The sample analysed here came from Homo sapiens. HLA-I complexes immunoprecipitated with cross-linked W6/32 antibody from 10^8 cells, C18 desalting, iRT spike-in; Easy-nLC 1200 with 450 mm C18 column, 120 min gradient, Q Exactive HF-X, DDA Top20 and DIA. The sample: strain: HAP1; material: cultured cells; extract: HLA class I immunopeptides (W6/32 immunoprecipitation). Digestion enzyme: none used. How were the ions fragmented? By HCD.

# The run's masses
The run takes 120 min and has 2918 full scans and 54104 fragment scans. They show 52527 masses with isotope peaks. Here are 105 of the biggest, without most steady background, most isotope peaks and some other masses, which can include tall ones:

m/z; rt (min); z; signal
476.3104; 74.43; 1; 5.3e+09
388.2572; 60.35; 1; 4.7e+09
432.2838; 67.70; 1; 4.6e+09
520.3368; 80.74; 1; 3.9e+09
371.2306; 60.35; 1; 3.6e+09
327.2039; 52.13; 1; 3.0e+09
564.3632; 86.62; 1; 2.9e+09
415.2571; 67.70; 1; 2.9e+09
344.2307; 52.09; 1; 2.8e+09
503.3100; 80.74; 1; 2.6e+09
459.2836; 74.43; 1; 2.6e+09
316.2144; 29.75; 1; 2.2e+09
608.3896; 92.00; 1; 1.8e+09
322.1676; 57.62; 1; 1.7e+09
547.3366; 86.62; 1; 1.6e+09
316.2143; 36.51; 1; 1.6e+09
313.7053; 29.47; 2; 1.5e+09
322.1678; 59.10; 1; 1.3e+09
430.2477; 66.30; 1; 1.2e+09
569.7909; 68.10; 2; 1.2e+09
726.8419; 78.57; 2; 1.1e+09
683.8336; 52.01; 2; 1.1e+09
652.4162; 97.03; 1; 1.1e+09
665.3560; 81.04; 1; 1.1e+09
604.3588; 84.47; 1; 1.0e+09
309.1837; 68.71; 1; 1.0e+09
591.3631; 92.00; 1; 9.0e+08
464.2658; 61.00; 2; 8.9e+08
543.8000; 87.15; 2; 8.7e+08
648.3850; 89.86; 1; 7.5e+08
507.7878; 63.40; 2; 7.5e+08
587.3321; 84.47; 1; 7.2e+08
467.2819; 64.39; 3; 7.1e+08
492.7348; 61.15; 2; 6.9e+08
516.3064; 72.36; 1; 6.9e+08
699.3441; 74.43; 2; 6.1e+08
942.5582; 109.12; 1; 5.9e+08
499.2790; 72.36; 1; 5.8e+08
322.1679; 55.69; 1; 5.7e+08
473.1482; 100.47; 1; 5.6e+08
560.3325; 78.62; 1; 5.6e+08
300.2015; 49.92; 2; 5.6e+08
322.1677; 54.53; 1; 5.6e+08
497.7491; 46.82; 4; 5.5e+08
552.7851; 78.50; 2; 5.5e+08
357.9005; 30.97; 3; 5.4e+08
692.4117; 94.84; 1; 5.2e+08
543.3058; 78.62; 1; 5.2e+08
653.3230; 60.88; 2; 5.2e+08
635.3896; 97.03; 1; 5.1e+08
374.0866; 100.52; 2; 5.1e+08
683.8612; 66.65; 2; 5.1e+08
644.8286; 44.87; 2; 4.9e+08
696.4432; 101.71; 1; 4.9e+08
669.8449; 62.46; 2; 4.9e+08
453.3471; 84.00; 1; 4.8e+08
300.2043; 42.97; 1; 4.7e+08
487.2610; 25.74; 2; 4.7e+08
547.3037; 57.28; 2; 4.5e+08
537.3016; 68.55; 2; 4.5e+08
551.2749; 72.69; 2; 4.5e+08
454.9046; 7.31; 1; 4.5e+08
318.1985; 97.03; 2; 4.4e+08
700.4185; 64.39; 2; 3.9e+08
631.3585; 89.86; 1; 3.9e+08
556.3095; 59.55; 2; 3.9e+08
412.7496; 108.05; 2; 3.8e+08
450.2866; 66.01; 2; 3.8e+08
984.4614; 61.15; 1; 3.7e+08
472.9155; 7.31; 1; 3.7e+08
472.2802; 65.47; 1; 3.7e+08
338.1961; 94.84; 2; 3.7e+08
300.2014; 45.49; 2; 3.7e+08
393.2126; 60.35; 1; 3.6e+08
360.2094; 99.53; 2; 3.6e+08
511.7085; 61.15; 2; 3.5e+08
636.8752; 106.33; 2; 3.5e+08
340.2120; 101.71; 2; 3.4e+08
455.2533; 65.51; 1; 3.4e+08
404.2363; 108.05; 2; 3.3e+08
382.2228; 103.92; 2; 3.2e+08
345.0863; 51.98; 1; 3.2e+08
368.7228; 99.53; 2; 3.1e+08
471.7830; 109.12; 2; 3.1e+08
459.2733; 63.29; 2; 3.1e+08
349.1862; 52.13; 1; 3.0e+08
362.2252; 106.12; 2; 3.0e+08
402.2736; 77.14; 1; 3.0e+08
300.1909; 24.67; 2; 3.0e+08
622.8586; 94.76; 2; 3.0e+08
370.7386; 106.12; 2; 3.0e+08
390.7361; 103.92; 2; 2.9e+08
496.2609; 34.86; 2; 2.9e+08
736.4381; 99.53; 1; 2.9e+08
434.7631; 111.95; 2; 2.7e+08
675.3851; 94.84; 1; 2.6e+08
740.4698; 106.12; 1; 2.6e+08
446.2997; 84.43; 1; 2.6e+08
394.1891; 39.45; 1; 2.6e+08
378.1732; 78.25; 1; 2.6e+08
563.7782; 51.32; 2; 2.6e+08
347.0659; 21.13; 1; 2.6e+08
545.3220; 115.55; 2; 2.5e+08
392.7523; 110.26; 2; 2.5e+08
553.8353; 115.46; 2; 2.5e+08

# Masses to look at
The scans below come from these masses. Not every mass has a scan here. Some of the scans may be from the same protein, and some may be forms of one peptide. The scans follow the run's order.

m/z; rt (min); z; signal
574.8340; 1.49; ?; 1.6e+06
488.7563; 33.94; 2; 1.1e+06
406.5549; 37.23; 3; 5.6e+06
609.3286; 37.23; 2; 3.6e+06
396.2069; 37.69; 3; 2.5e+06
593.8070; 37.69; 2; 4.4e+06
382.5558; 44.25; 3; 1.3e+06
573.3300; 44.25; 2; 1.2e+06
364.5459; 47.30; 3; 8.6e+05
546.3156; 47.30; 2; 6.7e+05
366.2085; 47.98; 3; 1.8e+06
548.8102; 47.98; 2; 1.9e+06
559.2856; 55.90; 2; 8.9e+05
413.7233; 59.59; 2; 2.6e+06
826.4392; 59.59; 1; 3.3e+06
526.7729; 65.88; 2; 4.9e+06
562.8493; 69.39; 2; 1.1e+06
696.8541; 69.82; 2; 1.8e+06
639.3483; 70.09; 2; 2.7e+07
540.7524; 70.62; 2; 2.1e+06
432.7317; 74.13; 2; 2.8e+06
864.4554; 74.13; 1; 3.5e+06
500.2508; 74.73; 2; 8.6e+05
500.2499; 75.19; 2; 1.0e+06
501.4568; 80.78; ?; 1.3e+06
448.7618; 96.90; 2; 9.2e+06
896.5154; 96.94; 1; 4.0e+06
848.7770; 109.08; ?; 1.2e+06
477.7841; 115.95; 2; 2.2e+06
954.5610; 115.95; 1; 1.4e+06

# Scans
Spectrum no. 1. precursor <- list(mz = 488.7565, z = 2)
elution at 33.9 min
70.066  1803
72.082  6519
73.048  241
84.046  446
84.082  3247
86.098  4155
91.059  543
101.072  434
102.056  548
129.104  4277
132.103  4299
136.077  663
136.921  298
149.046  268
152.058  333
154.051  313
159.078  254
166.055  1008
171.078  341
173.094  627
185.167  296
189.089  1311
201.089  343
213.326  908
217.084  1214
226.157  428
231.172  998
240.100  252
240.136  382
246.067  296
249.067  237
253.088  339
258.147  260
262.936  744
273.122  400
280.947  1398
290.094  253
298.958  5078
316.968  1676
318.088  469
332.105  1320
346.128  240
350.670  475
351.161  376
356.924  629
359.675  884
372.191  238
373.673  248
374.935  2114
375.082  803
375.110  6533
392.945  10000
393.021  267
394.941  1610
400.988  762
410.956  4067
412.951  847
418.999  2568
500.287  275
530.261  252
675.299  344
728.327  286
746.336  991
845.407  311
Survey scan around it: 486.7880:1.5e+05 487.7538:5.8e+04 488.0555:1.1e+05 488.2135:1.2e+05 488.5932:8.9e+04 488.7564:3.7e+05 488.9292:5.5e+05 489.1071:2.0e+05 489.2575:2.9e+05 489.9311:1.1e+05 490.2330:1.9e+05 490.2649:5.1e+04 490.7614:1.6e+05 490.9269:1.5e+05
Identified fragments: immonium V 72.082, immonium E-H2O 84.046, immonium K-NH3 84.082, immonium L/I 86.098, immonium E 102.056, y1 132.103, a2 189.089, b2 217.084, y2 231.172, int(SAV-H2O) 240.136, int(SAV) 258.147, int(NSA) 273.122, b3 346.128, int(EKN) 372.191, b7^2 373.673, b6 675.299, b7-H2O 728.327, b7 746.336, b8 845.407
Proposed sequence: SEEKNSAVL (prob. 99%)

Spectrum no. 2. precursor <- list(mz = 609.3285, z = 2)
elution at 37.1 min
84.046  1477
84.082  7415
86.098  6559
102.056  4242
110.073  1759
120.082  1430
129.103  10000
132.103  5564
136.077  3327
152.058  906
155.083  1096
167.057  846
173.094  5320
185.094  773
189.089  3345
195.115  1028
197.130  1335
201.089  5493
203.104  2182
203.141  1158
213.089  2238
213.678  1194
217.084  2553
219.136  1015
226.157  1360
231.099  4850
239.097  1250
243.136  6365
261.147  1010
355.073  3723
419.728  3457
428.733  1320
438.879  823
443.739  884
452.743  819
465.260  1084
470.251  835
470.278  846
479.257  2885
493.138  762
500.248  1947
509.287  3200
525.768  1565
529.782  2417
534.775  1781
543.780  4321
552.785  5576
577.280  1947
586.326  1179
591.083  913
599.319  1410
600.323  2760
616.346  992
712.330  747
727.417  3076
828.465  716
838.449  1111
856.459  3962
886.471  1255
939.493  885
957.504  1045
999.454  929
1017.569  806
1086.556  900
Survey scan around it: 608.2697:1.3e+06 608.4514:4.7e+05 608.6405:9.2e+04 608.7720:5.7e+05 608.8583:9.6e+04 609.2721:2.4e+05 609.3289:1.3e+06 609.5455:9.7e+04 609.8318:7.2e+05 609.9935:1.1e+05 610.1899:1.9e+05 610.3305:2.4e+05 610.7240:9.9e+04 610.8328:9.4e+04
Identified fragments: immonium E-H2O 84.046, immonium K-NH3 84.082, immonium L/I 86.098, immonium E 102.056, y1 132.103, a2 173.094, b2 201.089, int(ET-CO) 203.104, int(ET-H2O) 213.089, int(ET) 231.099, y2-H2O 243.136, y2 261.147, b7-H2O^2 419.728, b7^2 428.733, y7-H2O^2 443.739, y7^2 452.743, b8-H2O^2 470.251, b4 470.278, b8^2 479.257, y8^2 509.287, b9-H2O^2 534.775, b9^2 543.780, b5 599.319, precursor-H2O^2 600.323, b6 727.417, a7 828.465, b7-H2O 838.449, b7 856.459, y7-H2O 886.471, b8-H2O 939.493, b8 957.504, y8 1017.569, b9 1086.556
Proposed sequence: AELREKETEL (prob. 99%)

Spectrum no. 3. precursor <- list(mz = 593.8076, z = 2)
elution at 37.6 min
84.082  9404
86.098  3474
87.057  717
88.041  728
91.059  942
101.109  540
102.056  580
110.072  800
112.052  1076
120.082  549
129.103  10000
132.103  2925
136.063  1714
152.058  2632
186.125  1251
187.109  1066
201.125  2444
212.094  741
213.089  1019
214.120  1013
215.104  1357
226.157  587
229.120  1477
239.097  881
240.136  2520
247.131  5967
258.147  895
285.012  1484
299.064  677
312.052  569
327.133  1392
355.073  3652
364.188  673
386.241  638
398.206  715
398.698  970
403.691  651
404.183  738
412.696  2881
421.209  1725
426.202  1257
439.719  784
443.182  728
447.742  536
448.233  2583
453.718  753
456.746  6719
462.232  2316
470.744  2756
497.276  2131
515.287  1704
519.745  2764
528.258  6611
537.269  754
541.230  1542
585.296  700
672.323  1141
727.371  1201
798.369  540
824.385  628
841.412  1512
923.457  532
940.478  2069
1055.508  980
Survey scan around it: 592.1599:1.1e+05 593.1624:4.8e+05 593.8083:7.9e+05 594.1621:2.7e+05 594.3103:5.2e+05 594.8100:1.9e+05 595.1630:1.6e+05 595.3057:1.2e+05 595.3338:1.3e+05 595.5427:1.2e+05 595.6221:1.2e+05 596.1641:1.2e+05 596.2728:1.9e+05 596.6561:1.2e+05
Identified fragments: immonium K-NH3 84.082, immonium L/I 86.098, immonium N 87.057, immonium D 88.041, a1 101.109, immonium E 102.056, y1 132.103, int(NV-CO) 186.125, int(VD-CO) 187.109, int(PD) 213.089, int(NV) 214.120, int(VD) 215.104, y2-H2O 229.120, b2-H2O 240.136, y2 247.131, b2 258.147, int(PDN) 327.133, b6^2 364.188, b3 386.241, b7-NH3^2 412.696, b7^2 421.209, int(PDNV) 426.202, b8-NH3^2 462.232, b8^2 470.744, b4-H2O 497.276, b4 515.287, b9-NH3^2 519.745, b9^2 528.258, int(PDNVD) 541.230, precursor-NH3^2 585.296, y6 672.323, b6 727.371, b7-NH3 824.385, b7 841.412, b8-NH3 923.457, b8 940.478, b9 1055.508
Proposed sequence: KEKEPDNVDL (prob. 99%)

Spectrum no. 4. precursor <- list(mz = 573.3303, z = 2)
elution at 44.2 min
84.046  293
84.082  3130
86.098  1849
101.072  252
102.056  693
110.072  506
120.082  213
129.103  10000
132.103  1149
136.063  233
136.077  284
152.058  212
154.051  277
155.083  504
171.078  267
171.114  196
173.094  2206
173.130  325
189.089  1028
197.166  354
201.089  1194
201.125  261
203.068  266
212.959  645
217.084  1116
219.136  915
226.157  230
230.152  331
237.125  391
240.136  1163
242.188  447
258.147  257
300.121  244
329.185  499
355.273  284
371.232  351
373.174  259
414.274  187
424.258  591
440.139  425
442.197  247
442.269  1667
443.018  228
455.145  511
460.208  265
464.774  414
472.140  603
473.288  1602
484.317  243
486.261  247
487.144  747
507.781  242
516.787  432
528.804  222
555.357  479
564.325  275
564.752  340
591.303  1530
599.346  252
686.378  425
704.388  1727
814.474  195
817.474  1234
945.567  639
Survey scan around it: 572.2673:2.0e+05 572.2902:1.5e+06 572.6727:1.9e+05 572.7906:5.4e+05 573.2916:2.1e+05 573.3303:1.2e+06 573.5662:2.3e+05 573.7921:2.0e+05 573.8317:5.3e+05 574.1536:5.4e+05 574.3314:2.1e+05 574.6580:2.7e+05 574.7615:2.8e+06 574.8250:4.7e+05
Identified fragments: immonium E-H2O 84.046, immonium K-NH3 84.082, immonium L/I 86.098, immonium E 102.056, y1 132.103, a2 173.094, b2 201.089, y2-H2O 201.125, y2 219.136, b3 329.185, int(KII) 355.273, int(EKI) 371.232, int(KED) 373.174, a4 414.274, b4-H2O 424.258, b4 442.269, int(KEDS) 460.208, y8-NH3^2 464.774, y8^2 473.288, int(EKII) 484.317, int(IKED) 486.261, b9^2 507.781, y9-H2O^2 528.804, b5 555.357, precursor-H2O^2 564.325, y5 591.303, y6-H2O 686.378, y6 704.388, y7 817.474, y8 945.567
Proposed sequence: AEKIIKEDSL (prob. 99%)

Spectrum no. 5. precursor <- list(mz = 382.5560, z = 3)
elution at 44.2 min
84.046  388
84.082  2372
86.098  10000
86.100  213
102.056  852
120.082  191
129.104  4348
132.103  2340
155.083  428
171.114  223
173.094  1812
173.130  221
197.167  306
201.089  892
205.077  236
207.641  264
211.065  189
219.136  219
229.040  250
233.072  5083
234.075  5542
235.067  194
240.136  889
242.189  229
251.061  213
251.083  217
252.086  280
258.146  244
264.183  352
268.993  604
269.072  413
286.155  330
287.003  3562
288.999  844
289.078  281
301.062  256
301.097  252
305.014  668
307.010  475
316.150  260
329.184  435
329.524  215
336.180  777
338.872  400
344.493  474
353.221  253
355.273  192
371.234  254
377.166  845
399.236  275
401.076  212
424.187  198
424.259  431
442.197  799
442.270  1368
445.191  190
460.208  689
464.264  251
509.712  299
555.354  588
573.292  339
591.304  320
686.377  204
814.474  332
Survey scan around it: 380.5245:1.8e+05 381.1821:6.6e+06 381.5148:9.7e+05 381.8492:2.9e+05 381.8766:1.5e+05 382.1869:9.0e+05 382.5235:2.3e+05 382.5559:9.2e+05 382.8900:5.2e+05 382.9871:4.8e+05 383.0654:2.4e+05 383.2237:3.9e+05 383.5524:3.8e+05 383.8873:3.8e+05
The same neutral mass as scan 4, in a different charge state and at about the same time. Recurring here: scan 4's b2, b3, b4, b5, y1, y2 and y5.
Identified fragments: immonium E-H2O 84.046, immonium K-NH3 84.082, immonium L/I 86.098, immonium E 102.056, y1 132.103, a2 173.094, b2 201.089, y2 219.136, y3-H2O 316.150, b3 329.184, int(EKI-H2O) 353.221, int(KII) 355.273, int(EKI) 371.234, b4-H2O 424.259, b4 442.270, y4-H2O 445.191, int(KEDS) 460.208, b8^2 464.264, b5 555.354, y5-H2O 573.292, y5 591.304, y6-H2O 686.377
Proposed sequence: AEKIIKEDSL (prob. 99%)

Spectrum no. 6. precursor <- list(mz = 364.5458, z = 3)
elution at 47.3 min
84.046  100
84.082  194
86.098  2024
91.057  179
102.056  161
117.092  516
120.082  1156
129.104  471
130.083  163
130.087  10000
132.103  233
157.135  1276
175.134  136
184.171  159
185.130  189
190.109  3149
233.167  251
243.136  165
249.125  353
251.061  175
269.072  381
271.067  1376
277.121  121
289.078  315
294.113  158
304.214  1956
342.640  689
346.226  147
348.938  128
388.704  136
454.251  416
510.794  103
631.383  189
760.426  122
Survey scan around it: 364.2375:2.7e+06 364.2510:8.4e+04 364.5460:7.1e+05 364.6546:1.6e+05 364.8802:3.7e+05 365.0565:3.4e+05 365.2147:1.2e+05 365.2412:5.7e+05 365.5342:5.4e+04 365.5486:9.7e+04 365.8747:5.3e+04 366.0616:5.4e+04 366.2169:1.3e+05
Identified fragments: immonium E-H2O 84.046, immonium K-NH3 84.082, immonium L/I 86.098, immonium E 102.056, immonium F 120.082, y1 132.103, a2 157.135, b2 185.130, y2-H2O 243.136, y7^2 454.251, y8^2 510.794, y5 631.383, y6 760.426
Proposed sequence: ALFEKNKEL (prob. 99%)

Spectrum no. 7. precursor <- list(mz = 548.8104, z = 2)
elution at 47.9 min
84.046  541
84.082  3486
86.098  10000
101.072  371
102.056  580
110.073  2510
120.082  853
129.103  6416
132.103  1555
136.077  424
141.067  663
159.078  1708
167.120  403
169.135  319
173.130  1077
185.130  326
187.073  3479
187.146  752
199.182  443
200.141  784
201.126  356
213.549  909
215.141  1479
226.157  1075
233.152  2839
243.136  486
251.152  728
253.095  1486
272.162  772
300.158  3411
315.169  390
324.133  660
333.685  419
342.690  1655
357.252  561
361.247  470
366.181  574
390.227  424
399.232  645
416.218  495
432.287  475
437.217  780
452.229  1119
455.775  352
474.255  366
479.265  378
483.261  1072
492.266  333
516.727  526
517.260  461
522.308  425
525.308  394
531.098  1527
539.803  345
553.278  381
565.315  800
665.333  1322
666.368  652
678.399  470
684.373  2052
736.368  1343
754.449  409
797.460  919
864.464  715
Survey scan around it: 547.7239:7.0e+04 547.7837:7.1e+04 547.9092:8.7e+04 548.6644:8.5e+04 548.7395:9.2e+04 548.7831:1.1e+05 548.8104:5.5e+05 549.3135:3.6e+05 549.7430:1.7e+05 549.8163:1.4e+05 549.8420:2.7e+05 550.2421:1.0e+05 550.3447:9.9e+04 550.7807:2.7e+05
Identified fragments: immonium E-H2O 84.046, immonium K-NH3 84.082, immonium L/I 86.098, immonium E 102.056, immonium H 110.073, y1 132.103, a2 159.078, b2 187.073, int(AK) 200.141, y2-H2O 215.141, y2 233.152, int(EI) 243.136, int(LH) 251.152, int(HD) 253.095, a3 272.162, b3 300.158, int(DAK) 315.169, int(HDA) 324.133, y6-H2O^2 333.685, y6^2 342.690, y3 361.247, int(LHD) 366.181, y7-H2O^2 390.227, y7^2 399.232, int(DAKT) 416.218, y4 432.287, int(LHDA) 437.217, int(HDAK) 452.229, y8^2 455.775, b9-H2O^2 474.255, int(ILHD) 479.265, b9^2 483.261, precursor-H2O^2 539.803, b6 665.333, y6-H2O 666.368, y6 684.373, b7 736.368, y7 797.460, b8 864.464
Proposed sequence: GEILHDAKTL (prob. 99%)

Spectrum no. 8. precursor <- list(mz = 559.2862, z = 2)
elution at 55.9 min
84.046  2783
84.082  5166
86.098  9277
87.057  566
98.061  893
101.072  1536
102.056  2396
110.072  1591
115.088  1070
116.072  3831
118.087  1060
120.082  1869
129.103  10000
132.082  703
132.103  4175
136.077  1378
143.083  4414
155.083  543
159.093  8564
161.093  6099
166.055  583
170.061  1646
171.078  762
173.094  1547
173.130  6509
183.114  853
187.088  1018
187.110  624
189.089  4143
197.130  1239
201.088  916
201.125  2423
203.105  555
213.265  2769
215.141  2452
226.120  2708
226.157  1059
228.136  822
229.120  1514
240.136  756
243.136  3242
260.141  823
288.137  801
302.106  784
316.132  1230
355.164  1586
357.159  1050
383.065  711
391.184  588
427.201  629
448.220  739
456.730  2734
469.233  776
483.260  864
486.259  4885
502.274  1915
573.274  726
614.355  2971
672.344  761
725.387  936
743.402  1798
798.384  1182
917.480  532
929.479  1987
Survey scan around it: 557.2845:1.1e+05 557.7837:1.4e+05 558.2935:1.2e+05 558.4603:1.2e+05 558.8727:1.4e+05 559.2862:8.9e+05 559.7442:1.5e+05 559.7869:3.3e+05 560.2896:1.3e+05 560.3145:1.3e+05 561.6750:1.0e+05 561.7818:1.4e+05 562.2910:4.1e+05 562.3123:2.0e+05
Identified fragments: immonium E-H2O 84.046, immonium K-NH3 84.082, immonium L/I 86.098, immonium Q 101.072, immonium E 102.056, y1 132.103, immonium W 159.093, a2 161.093, b2-H2O 171.078, b2 189.089, y2-H2O 243.136, int(PQE) 355.164, b3-H2O 357.159, y7-NH3^2 456.730, y4-NH3 469.233, int(EKPQ) 483.260, y4 486.259, y5 614.355, y6-H2O 725.387, y6 743.402, y7 929.479
Proposed sequence: STWEKPQEL (prob. 99%)

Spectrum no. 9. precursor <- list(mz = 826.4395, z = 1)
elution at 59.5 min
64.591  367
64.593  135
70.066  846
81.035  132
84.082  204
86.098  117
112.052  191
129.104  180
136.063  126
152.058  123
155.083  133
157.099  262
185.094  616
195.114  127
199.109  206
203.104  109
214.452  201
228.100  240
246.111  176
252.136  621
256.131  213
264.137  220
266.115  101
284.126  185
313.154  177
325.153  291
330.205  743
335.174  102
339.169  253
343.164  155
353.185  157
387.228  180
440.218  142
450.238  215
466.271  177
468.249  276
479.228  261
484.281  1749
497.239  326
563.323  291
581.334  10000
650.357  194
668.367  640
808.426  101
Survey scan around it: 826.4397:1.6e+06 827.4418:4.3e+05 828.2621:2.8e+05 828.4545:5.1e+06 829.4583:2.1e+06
Identified fragments: immonium P 70.066, immonium L/I 86.098, int(PG) 155.083, int(SP-CO) 157.099, int(SP) 185.094, int(PP) 195.114, int(PT) 199.109, b3 246.111, int(PPG) 252.136, int(ASP) 256.131, b4-H2O 325.153, y3 330.205, int(SPPG) 339.169, b4 343.164, int(ASPP) 353.185, y4 387.228, b5 440.218, int(PPGPT) 450.238, y5-H2O 466.271, b6-H2O 479.228, y5 484.281, b6 497.239, y6-H2O 563.323, y6 581.334, y7-H2O 650.357, y7 668.367, precursor-H2O 808.426
Proposed sequence: SASPPGPTL (prob. 98%)

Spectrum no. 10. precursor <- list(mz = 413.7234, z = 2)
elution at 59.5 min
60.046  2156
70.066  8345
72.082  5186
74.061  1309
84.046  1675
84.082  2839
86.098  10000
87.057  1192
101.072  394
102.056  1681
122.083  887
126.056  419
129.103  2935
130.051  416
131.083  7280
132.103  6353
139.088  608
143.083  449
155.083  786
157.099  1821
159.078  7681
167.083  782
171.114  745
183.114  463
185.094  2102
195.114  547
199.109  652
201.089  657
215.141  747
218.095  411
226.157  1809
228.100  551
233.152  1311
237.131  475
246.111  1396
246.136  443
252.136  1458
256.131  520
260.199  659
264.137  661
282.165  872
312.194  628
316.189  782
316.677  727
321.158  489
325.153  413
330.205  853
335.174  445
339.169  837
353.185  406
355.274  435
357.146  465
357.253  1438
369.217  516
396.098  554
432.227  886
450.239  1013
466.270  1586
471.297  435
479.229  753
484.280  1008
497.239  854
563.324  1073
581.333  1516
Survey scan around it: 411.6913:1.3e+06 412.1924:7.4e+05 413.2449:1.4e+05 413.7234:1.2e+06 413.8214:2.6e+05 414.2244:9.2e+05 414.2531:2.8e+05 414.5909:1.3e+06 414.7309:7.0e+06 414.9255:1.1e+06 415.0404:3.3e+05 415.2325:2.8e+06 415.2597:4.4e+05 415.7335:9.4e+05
The same neutral mass as scan 9, in a different charge state and at about the same time. Shared peaks include scan 9's b3, b6, y3, y5 and y6.
Identified fragments: a1 60.046, immonium P 70.066, immonium T 74.061, immonium L/I 86.098, a2 131.083, y1 132.103, int(PG) 155.083, int(SP-CO) 157.099, b2 159.078, int(SP-H2O) 167.083, int(PT-CO) 171.114, int(SP) 185.094, int(PP) 195.114, int(PT) 199.109, y2-H2O 215.141, b3-H2O 228.100, y2 233.152, b3 246.111, int(PPG) 252.136, int(ASP) 256.131, y3-H2O 312.194, b4-H2O 325.153, y3 330.205, int(SPPG) 339.169, int(ASPP) 353.185, y4-H2O 369.217, int(PPGPT) 450.239, y5-H2O 466.270, b6-H2O 479.229, y5 484.280, b6 497.239, y6-H2O 563.324, y6 581.333
Proposed sequence: SASPPGPTL (prob. 98%)

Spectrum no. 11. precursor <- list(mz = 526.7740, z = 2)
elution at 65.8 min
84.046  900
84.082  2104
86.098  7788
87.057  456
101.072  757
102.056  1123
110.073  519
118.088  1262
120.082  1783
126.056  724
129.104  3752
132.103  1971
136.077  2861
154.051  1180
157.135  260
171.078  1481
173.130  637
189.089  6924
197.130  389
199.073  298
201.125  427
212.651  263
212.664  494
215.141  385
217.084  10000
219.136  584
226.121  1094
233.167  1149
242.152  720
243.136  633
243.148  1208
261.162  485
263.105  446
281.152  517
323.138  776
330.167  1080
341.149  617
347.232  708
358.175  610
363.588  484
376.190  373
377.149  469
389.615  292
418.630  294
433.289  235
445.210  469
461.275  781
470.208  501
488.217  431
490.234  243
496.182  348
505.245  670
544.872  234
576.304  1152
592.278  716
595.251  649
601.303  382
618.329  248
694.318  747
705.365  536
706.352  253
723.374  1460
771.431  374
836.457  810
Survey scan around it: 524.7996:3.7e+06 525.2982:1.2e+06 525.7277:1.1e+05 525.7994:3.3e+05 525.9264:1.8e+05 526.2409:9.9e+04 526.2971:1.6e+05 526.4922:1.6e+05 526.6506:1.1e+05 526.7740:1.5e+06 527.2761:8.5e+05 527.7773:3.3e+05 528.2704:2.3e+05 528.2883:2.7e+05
Identified fragments: immonium E-H2O 84.046, immonium K-NH3 84.082, immonium L/I 86.098, immonium N 87.057, immonium E 102.056, immonium F 120.082, y1 132.103, a2 189.089, b2-H2O 199.073, y2-H2O 201.125, int(EL-CO) 215.141, b2 217.084, y2 219.136, int(LF-CO) 233.167, int(EL) 243.136, int(NK) 243.148, int(LF) 261.162, int(FD) 263.105, b3 330.167, y3 347.232, int(DNK) 358.175, int(LFD) 376.190, int(FDN) 377.149, int(DNKS) 445.210, y4 461.275, int(LFDN) 490.234, int(FDNK) 505.245, y5 576.304, y6-H2O 705.365, y6-NH3 706.352, y6 723.374, y7 836.457
Proposed sequence: SELFDNKSL (prob. 99%)

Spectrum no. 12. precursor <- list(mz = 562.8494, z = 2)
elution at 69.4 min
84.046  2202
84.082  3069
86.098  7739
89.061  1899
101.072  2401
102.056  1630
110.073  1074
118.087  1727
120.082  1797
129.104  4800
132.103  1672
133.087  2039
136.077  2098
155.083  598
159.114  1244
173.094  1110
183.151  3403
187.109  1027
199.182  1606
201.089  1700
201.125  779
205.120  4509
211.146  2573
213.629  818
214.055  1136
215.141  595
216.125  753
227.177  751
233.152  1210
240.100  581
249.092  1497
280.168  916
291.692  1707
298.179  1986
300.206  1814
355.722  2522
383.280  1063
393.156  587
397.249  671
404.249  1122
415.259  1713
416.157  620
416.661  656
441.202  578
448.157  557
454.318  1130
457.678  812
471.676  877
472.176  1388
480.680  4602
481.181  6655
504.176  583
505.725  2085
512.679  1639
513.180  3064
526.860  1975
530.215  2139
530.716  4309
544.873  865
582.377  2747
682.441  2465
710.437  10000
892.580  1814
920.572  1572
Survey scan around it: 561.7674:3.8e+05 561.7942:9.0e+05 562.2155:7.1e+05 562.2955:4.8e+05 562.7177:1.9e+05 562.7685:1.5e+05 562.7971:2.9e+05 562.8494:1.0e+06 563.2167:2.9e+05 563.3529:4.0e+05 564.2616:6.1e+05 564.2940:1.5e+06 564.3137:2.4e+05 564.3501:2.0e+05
Identified fragments: immonium Q-NH3 84.046, immonium L/I 86.098, immonium Q 101.072, y1 118.087, y2-H2O 187.109, y2 205.120, int(PLS-H2O) 280.168, b5^2 291.692, int(PLS) 298.179, b6^2 355.722, b3 383.280, y4-H2O 397.249, b7^2 404.249, y4 415.259, b4 454.318, b5 582.377, a6 682.441, b6 710.437, a8 892.580, b8 920.572
Proposed sequence: RILAQQPLSV (prob. 99%)

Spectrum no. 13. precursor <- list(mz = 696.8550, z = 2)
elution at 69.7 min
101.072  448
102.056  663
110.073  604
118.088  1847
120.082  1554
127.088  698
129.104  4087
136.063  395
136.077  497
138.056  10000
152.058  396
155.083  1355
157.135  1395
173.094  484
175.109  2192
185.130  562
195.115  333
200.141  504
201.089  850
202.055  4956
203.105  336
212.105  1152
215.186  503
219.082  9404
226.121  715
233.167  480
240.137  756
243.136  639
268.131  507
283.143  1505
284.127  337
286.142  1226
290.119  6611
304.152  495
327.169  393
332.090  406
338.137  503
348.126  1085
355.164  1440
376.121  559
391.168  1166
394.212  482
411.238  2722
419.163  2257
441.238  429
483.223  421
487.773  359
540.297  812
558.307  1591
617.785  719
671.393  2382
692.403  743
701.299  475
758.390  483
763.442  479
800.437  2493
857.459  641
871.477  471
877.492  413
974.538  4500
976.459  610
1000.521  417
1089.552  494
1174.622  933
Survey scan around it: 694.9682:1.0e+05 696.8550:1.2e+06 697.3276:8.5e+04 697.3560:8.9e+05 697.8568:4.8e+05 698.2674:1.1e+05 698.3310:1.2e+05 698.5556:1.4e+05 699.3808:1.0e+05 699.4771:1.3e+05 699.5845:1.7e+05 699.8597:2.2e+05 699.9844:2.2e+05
Identified fragments: immonium E 102.056, y1 118.088, immonium F 120.082, b2-CH4SO 155.083, y2 175.109, b2 219.082, b3-CH4SO 226.121, int(PNA) 283.143, y3-H2O 286.142, b3 290.119, y3 304.152, int(M(+15.99)AE) 348.126, b4-CH4SO 355.164, a4 391.168, int(PNAK) 411.238, b4 419.163, y9^2 487.773, int(PNAKF) 558.307, int(PNAKFI) 671.393, y6 692.403, b7 701.299, y7 763.442, y8 877.492, y9 974.538, b9 976.459, b10 1089.552, y11 1174.622
Proposed sequence: AM(+15.99)AEPNAKFIEGV (prob. 99%)

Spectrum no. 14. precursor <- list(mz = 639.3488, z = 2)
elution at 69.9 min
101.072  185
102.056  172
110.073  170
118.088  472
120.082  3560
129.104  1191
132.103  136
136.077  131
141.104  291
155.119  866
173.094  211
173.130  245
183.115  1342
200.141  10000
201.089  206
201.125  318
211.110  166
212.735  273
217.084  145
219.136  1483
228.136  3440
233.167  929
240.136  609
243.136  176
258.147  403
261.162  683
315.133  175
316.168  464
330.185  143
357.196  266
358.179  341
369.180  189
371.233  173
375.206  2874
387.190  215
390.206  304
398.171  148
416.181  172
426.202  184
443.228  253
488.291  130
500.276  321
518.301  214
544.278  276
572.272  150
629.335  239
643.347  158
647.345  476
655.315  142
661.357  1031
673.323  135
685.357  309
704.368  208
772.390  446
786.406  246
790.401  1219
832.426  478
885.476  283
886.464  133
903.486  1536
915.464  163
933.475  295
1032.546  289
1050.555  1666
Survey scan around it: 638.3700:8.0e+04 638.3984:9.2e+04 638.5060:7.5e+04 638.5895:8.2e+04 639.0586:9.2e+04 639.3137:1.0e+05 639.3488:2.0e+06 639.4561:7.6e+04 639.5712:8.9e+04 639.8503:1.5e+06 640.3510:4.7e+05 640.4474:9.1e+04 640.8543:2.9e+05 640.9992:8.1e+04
Identified fragments: immonium Q 101.072, immonium E 102.056, y1 118.088, immonium F 120.082, a2 200.141, y2-H2O 201.125, b2-NH3 211.110, y2 219.136, b2 228.136, int(LF-CO) 233.167, int(EK-H2O) 240.136, int(LE) 243.136, int(EK) 258.147, int(LF) 261.162, int(EGQ) 315.133, b3-H2O 357.196, b3-NH3 358.179, int(LEK) 371.233, b3 375.206, y4-NH3 387.190, int(FLE) 390.206, int(EGQT) 416.181, int(KEGQ) 443.228, b4 488.291, int(LEKE) 500.276, int(FLEK) 518.301, y6-H2O 643.347, y6 661.357, y7-H2O 772.390, y7 790.401, y8-H2O 885.476, y8-NH3 886.464, y8 903.486, y9-H2O 1032.546, y9 1050.555
Proposed sequence: NLFLEKEGQTV (prob. 99%)

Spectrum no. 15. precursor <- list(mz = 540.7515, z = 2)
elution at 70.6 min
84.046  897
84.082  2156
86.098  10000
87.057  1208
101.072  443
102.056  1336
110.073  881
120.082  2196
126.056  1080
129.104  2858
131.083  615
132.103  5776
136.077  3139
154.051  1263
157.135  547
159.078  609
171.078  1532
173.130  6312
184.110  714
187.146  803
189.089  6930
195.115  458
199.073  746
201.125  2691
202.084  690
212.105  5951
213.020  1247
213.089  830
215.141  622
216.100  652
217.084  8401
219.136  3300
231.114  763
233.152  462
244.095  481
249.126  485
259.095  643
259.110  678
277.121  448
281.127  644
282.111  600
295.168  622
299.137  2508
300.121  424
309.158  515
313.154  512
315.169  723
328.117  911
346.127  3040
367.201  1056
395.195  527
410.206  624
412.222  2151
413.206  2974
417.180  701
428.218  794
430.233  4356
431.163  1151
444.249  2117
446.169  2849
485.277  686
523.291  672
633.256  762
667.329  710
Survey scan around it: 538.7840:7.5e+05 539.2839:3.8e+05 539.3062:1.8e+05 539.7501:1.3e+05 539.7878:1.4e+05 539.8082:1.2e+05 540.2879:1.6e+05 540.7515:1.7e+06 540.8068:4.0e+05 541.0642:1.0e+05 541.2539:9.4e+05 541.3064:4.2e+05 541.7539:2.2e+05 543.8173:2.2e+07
Identified fragments: immonium E-H2O 84.046, immonium L/I 86.098, immonium N 87.057, immonium E 102.056, immonium F 120.082, int(GT-CO) 131.083, y1 132.103, int(GT) 159.078, int(PN-CO) 184.110, a2 189.089, b2-H2O 199.073, y2-H2O 201.125, int(NS) 202.084, int(PN) 212.105, b2 217.084, y2 219.136, int(EF-CO) 249.126, int(EE) 259.095, int(EF-H2O) 259.110, int(EF) 277.121, int(PNS-H2O) 281.127, int(PNS) 299.137, int(TPN) 313.154, y3-H2O 315.169, b3-H2O 328.117, b3 346.127, y4-H2O 412.222, y4-NH3 413.206, y4 430.233, b6-H2O 633.256
Proposed sequence: SEEFGTPNSL (prob. 99%)

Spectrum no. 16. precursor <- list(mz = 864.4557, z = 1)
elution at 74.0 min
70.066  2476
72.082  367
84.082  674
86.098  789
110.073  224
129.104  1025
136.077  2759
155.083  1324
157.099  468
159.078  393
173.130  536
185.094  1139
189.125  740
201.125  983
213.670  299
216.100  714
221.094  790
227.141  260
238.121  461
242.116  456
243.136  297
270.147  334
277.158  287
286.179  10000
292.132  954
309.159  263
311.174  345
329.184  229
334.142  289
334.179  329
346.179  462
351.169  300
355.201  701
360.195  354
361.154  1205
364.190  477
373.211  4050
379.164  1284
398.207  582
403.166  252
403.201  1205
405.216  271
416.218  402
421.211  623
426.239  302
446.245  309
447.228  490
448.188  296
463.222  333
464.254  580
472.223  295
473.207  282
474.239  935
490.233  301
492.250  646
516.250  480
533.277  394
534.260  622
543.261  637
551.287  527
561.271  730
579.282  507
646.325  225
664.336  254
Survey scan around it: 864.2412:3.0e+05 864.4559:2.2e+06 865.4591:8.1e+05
Identified fragments: immonium P 70.066, immonium L/I 86.098, immonium Y 136.077, int(PG) 155.083, int(SP-CO) 157.099, int(AS) 159.078, a2 173.130, int(SP) 185.094, y2 189.125, b2 201.125, int(GAS) 216.100, int(YG) 221.094, int(SPG) 242.116, int(LY) 277.158, y3 286.179, int(YGA) 292.132, int(LYG) 334.179, y4-H2O 355.201, b3 364.190, y4 373.211, int(YGAS) 379.164, b4-H2O 403.201, int(LYGA) 405.216, b4 421.211, y5-H2O 426.239, a5 464.254, b5-H2O 474.239, b5 492.250, a6 551.287, b6-H2O 561.271, b6 579.282, y7-H2O 646.325, y7 664.336
Proposed sequence: SLYGASPGL (prob. 99%)

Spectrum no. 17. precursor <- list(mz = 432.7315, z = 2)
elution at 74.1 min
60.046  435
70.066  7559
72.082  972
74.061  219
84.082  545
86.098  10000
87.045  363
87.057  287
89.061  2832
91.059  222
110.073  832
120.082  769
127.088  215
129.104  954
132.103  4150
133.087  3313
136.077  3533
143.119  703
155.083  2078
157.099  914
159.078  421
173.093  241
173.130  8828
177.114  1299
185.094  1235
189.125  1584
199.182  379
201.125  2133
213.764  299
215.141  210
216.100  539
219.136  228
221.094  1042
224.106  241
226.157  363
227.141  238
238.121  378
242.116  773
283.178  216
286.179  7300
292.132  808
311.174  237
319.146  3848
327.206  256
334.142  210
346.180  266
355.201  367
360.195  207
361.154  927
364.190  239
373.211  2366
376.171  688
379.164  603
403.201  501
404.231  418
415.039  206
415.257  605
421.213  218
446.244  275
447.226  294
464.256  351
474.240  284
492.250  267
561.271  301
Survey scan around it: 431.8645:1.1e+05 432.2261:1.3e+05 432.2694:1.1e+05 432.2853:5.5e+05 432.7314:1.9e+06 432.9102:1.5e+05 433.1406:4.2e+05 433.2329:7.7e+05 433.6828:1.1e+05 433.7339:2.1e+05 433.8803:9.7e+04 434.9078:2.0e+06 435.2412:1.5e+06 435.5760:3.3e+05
Same neutral mass as scan 16, in a different charge state and at about the same time. Shared peaks include scan 16's b2, b3, b4, b5, y2, y3 and y4.
Identified fragments: a1 60.046, immonium P 70.066, immonium L/I 86.098, int(PG-CO) 127.088, y1 132.103, immonium Y 136.077, int(PG) 155.083, int(SP-CO) 157.099, int(AS) 159.078, a2 173.130, int(SP) 185.094, y2 189.125, b2 201.125, int(GAS) 216.100, int(YG) 221.094, int(SPG-H2O) 224.106, int(SPG) 242.116, y3 286.179, int(YGA) 292.132, b3-H2O 346.180, y4-H2O 355.201, b3 364.190, y4 373.211, int(YGAS) 379.164, b4-H2O 403.201, b4 421.213, a5 464.256, b5-H2O 474.240, b5 492.250, b6-H2O 561.271
Proposed sequence: SLYGASPGL (prob. 99%)

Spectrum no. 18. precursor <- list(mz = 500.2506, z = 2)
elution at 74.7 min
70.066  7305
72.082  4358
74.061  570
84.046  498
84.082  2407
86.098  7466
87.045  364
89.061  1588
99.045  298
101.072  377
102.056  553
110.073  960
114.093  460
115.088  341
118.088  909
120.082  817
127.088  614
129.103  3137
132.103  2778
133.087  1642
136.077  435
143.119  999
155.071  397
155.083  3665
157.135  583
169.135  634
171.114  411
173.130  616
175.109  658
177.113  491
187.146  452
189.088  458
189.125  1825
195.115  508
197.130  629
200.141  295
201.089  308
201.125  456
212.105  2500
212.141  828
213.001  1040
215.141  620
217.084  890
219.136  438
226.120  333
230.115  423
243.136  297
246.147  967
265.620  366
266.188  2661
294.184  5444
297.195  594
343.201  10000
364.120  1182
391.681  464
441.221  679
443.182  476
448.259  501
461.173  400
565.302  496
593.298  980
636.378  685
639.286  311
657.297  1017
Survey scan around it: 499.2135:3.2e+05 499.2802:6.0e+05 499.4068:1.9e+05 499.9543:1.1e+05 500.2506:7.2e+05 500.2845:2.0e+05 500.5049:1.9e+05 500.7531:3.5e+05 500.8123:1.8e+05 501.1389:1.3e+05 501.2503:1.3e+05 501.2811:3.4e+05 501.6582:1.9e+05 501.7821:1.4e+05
Identified fragments: immonium P 70.066, immonium V 72.082, immonium E-H2O 84.046, immonium L/I 86.098, immonium E 102.056, y1-H2O 114.093, int(PG-CO) 127.088, y1 132.103, int(PG) 155.083, int(PV-CO) 169.135, y2-H2O 171.114, a2 189.088, y2 189.125, int(PP) 195.115, int(PV) 197.130, int(PGG) 212.105, b2 217.084, y3 246.147, int(PPV) 294.184, y4 343.201, b3 364.120, int(M(+15.99)PPV) 441.221, int(PPVPG) 448.259, b4 461.173, b6-CH4SO 593.298, y7 636.378, b6-H2O 639.286, b6 657.297
Proposed sequence: SEM(+15.99)PPVPGGL (prob. 99%)

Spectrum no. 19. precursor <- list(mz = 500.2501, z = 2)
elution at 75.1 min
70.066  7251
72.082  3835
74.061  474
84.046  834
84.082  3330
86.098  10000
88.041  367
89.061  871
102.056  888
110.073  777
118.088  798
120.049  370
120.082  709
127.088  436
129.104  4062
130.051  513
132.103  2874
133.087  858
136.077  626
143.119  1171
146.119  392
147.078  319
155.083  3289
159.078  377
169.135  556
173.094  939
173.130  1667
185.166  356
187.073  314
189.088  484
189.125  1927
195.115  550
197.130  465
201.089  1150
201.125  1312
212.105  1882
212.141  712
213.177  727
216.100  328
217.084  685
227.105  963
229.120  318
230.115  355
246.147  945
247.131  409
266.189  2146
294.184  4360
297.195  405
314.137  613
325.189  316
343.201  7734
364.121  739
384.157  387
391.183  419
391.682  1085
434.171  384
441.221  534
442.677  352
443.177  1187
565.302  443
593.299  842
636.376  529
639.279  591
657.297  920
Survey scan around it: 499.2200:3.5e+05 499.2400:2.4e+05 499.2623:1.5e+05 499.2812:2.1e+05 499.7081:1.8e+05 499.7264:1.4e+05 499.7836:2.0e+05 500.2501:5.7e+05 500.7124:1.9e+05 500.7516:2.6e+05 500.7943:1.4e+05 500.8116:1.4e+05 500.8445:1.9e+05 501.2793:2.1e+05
Same precursor as scan 18 and at about the same time. Recurring here: that scan's b2, b3, b6, y1, y2, y3, y4 and y7.
Identified fragments: immonium P 70.066, immonium V 72.082, immonium E-H2O 84.046, immonium L/I 86.098, immonium E 102.056, int(PG-CO) 127.088, y1 132.103, int(PG) 155.083, int(PV-CO) 169.135, a2 189.088, y2 189.125, int(PP) 195.115, int(PV) 197.130, int(PGG) 212.105, b2 217.084, y3 246.147, int(PPV) 294.184, y4-H2O 325.189, y4 343.201, b3 364.121, int(M(+15.99)PPV) 441.221, b6-CH4SO 593.299, y7 636.376, b6 657.297
Proposed sequence: SEM(+15.99)PPVPGGL (prob. 99%)

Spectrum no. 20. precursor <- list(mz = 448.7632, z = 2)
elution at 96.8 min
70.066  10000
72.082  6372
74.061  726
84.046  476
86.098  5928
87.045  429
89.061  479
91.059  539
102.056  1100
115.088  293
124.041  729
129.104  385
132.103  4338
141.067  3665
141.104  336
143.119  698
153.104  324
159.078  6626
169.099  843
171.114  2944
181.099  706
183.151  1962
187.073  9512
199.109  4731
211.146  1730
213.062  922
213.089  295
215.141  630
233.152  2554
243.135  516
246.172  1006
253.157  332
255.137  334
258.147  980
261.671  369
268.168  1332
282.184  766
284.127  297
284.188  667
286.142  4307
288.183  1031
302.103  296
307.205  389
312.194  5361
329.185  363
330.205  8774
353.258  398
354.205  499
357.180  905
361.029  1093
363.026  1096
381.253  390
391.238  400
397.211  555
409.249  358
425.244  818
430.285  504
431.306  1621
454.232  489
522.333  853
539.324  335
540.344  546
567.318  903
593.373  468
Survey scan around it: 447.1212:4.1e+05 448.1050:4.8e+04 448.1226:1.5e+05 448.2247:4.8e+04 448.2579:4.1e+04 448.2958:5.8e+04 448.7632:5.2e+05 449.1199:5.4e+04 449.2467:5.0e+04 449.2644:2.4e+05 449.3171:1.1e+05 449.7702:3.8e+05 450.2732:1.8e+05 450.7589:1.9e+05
Identified fragments: immonium P 70.066, immonium V 72.082, immonium T 74.061, immonium E-H2O 84.046, immonium L/I 86.098, immonium E 102.056, y1 132.103, int(AP-CO) 141.104, int(VA-CO) 143.119, a2 159.078, int(AP) 169.099, int(VA) 171.114, int(PT-H2O) 181.099, int(PL-CO) 183.151, b2 187.073, int(PT) 199.109, int(PL) 211.146, y2-H2O 215.141, y2 233.152, a3 258.147, int(VAP) 268.168, int(APL) 282.184, b3 286.142, y3-H2O 312.194, a4 329.185, y3 330.205, b4 357.180, int(VAPL) 381.253, int(EVAP) 397.211, int(PLPT) 409.249, b5 454.232, y5-H2O 522.333, a6 539.324, y5 540.344, b6 567.318, y6-H2O 593.373
Proposed sequence: GEVAPLPTL (prob. 99%)

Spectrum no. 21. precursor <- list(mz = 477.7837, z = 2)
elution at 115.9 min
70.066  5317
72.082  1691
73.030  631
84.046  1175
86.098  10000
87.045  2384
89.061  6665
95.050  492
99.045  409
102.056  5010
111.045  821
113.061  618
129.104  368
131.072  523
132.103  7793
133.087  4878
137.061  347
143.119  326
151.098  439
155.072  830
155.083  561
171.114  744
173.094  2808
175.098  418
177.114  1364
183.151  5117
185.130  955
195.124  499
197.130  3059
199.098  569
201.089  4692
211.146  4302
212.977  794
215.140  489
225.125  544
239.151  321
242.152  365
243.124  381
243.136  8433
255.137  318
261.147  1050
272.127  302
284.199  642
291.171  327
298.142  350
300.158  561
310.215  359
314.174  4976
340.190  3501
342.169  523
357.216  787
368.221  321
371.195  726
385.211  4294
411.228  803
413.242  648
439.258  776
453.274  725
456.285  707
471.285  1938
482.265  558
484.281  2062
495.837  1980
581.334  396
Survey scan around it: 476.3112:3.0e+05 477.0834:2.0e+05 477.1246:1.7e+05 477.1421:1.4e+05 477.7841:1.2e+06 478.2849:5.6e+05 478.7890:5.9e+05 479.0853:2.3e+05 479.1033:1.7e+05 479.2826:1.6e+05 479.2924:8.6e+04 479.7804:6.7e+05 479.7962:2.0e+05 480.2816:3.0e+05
Identified fragments: immonium P 70.066, immonium V 72.082, immonium E-H2O 84.046, immonium L/I 86.098, immonium E 102.056, y1 132.103, int(AV-CO) 143.119, int(AV) 171.114, a2 173.094, int(PI-CO) 183.151, int(LA) 185.130, int(VP) 197.130, b2 201.089, int(PI) 211.146, y2-H2O 243.136, y2 261.147, int(LAV) 284.199, int(VPI) 310.215, b3 314.174, int(PIE) 340.190, a4 357.216, b4 385.211, int(ELAV) 413.242, int(VPIE) 439.258, y4-H2O 453.274, a5 456.285, y4 471.285, b5 484.281, b6 581.334
Proposed sequence: AELAVPIEL (prob. 99%)

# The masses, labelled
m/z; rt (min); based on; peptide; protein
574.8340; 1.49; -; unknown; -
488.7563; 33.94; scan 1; SEEKNSAVL; CARD10
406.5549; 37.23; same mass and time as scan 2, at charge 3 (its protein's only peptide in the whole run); AELREKETEL; HOMER2 (rests on one peptide)
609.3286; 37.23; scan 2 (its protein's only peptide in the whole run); AELREKETEL; HOMER2 (rests on one peptide)
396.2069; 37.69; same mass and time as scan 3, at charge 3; KEKEPDNVDL; CARD10
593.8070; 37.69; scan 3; KEKEPDNVDL; CARD10
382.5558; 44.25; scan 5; AEKIIKEDSL; SALL1
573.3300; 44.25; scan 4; AEKIIKEDSL; SALL1
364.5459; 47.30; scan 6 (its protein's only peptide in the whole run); ALFEKNKEL; CCDC102A (rests on one peptide)
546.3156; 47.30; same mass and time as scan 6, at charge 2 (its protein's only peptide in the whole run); ALFEKNKEL; CCDC102A (rests on one peptide)
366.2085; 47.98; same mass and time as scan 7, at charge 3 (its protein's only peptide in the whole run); GEILHDAKTL; N4BP1 (rests on one peptide)
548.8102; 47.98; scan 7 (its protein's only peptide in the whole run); GEILHDAKTL; N4BP1 (rests on one peptide)
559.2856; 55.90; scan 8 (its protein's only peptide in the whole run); STWEKPQEL; TCERG1 (rests on one peptide)
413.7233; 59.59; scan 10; SASPPGPTL; C15orf39
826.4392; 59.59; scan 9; SASPPGPTL; C15orf39
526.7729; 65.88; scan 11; SELFDNKSL; DLGAP5
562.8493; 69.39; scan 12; RILAQQPLSV; C15orf39
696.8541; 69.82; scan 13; AM(+15.99)AEPNAKFIEGV; SQLE
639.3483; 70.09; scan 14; NLFLEKEGQTV; PNMA2
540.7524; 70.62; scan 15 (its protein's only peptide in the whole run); SEEFGTPNSL; BTBD7 (rests on one peptide)
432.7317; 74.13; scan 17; SLYGASPGL; C15orf39
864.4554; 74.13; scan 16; SLYGASPGL; C15orf39
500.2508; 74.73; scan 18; SEM(+15.99)PPVPGGL; TIGD3
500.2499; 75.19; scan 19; SEM(+15.99)PPVPGGL; TIGD3
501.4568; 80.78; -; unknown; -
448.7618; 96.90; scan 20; GEVAPLPTL; TET1
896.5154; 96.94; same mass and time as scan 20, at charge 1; GEVAPLPTL; TET1
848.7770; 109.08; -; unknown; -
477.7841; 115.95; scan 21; AELAVPIEL; CUL7
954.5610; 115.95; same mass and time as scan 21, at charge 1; AELAVPIEL; CUL7

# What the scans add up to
- Scans 1 and 3: 2 peptides of Caspase recruitment domain-containing protein 10 (CARD10, Q9BWT7). These scans cover residues 217-225 and 270-279 of its 1032 residues.
- Scans 9, 10, 12, 16 and 17: 3 peptides of Uncharacterized protein C15orf39 (C15orf39, Q6ZRI6). These scans cover residues 386-394, 692-701 and 994-1002 of its 1047 residues.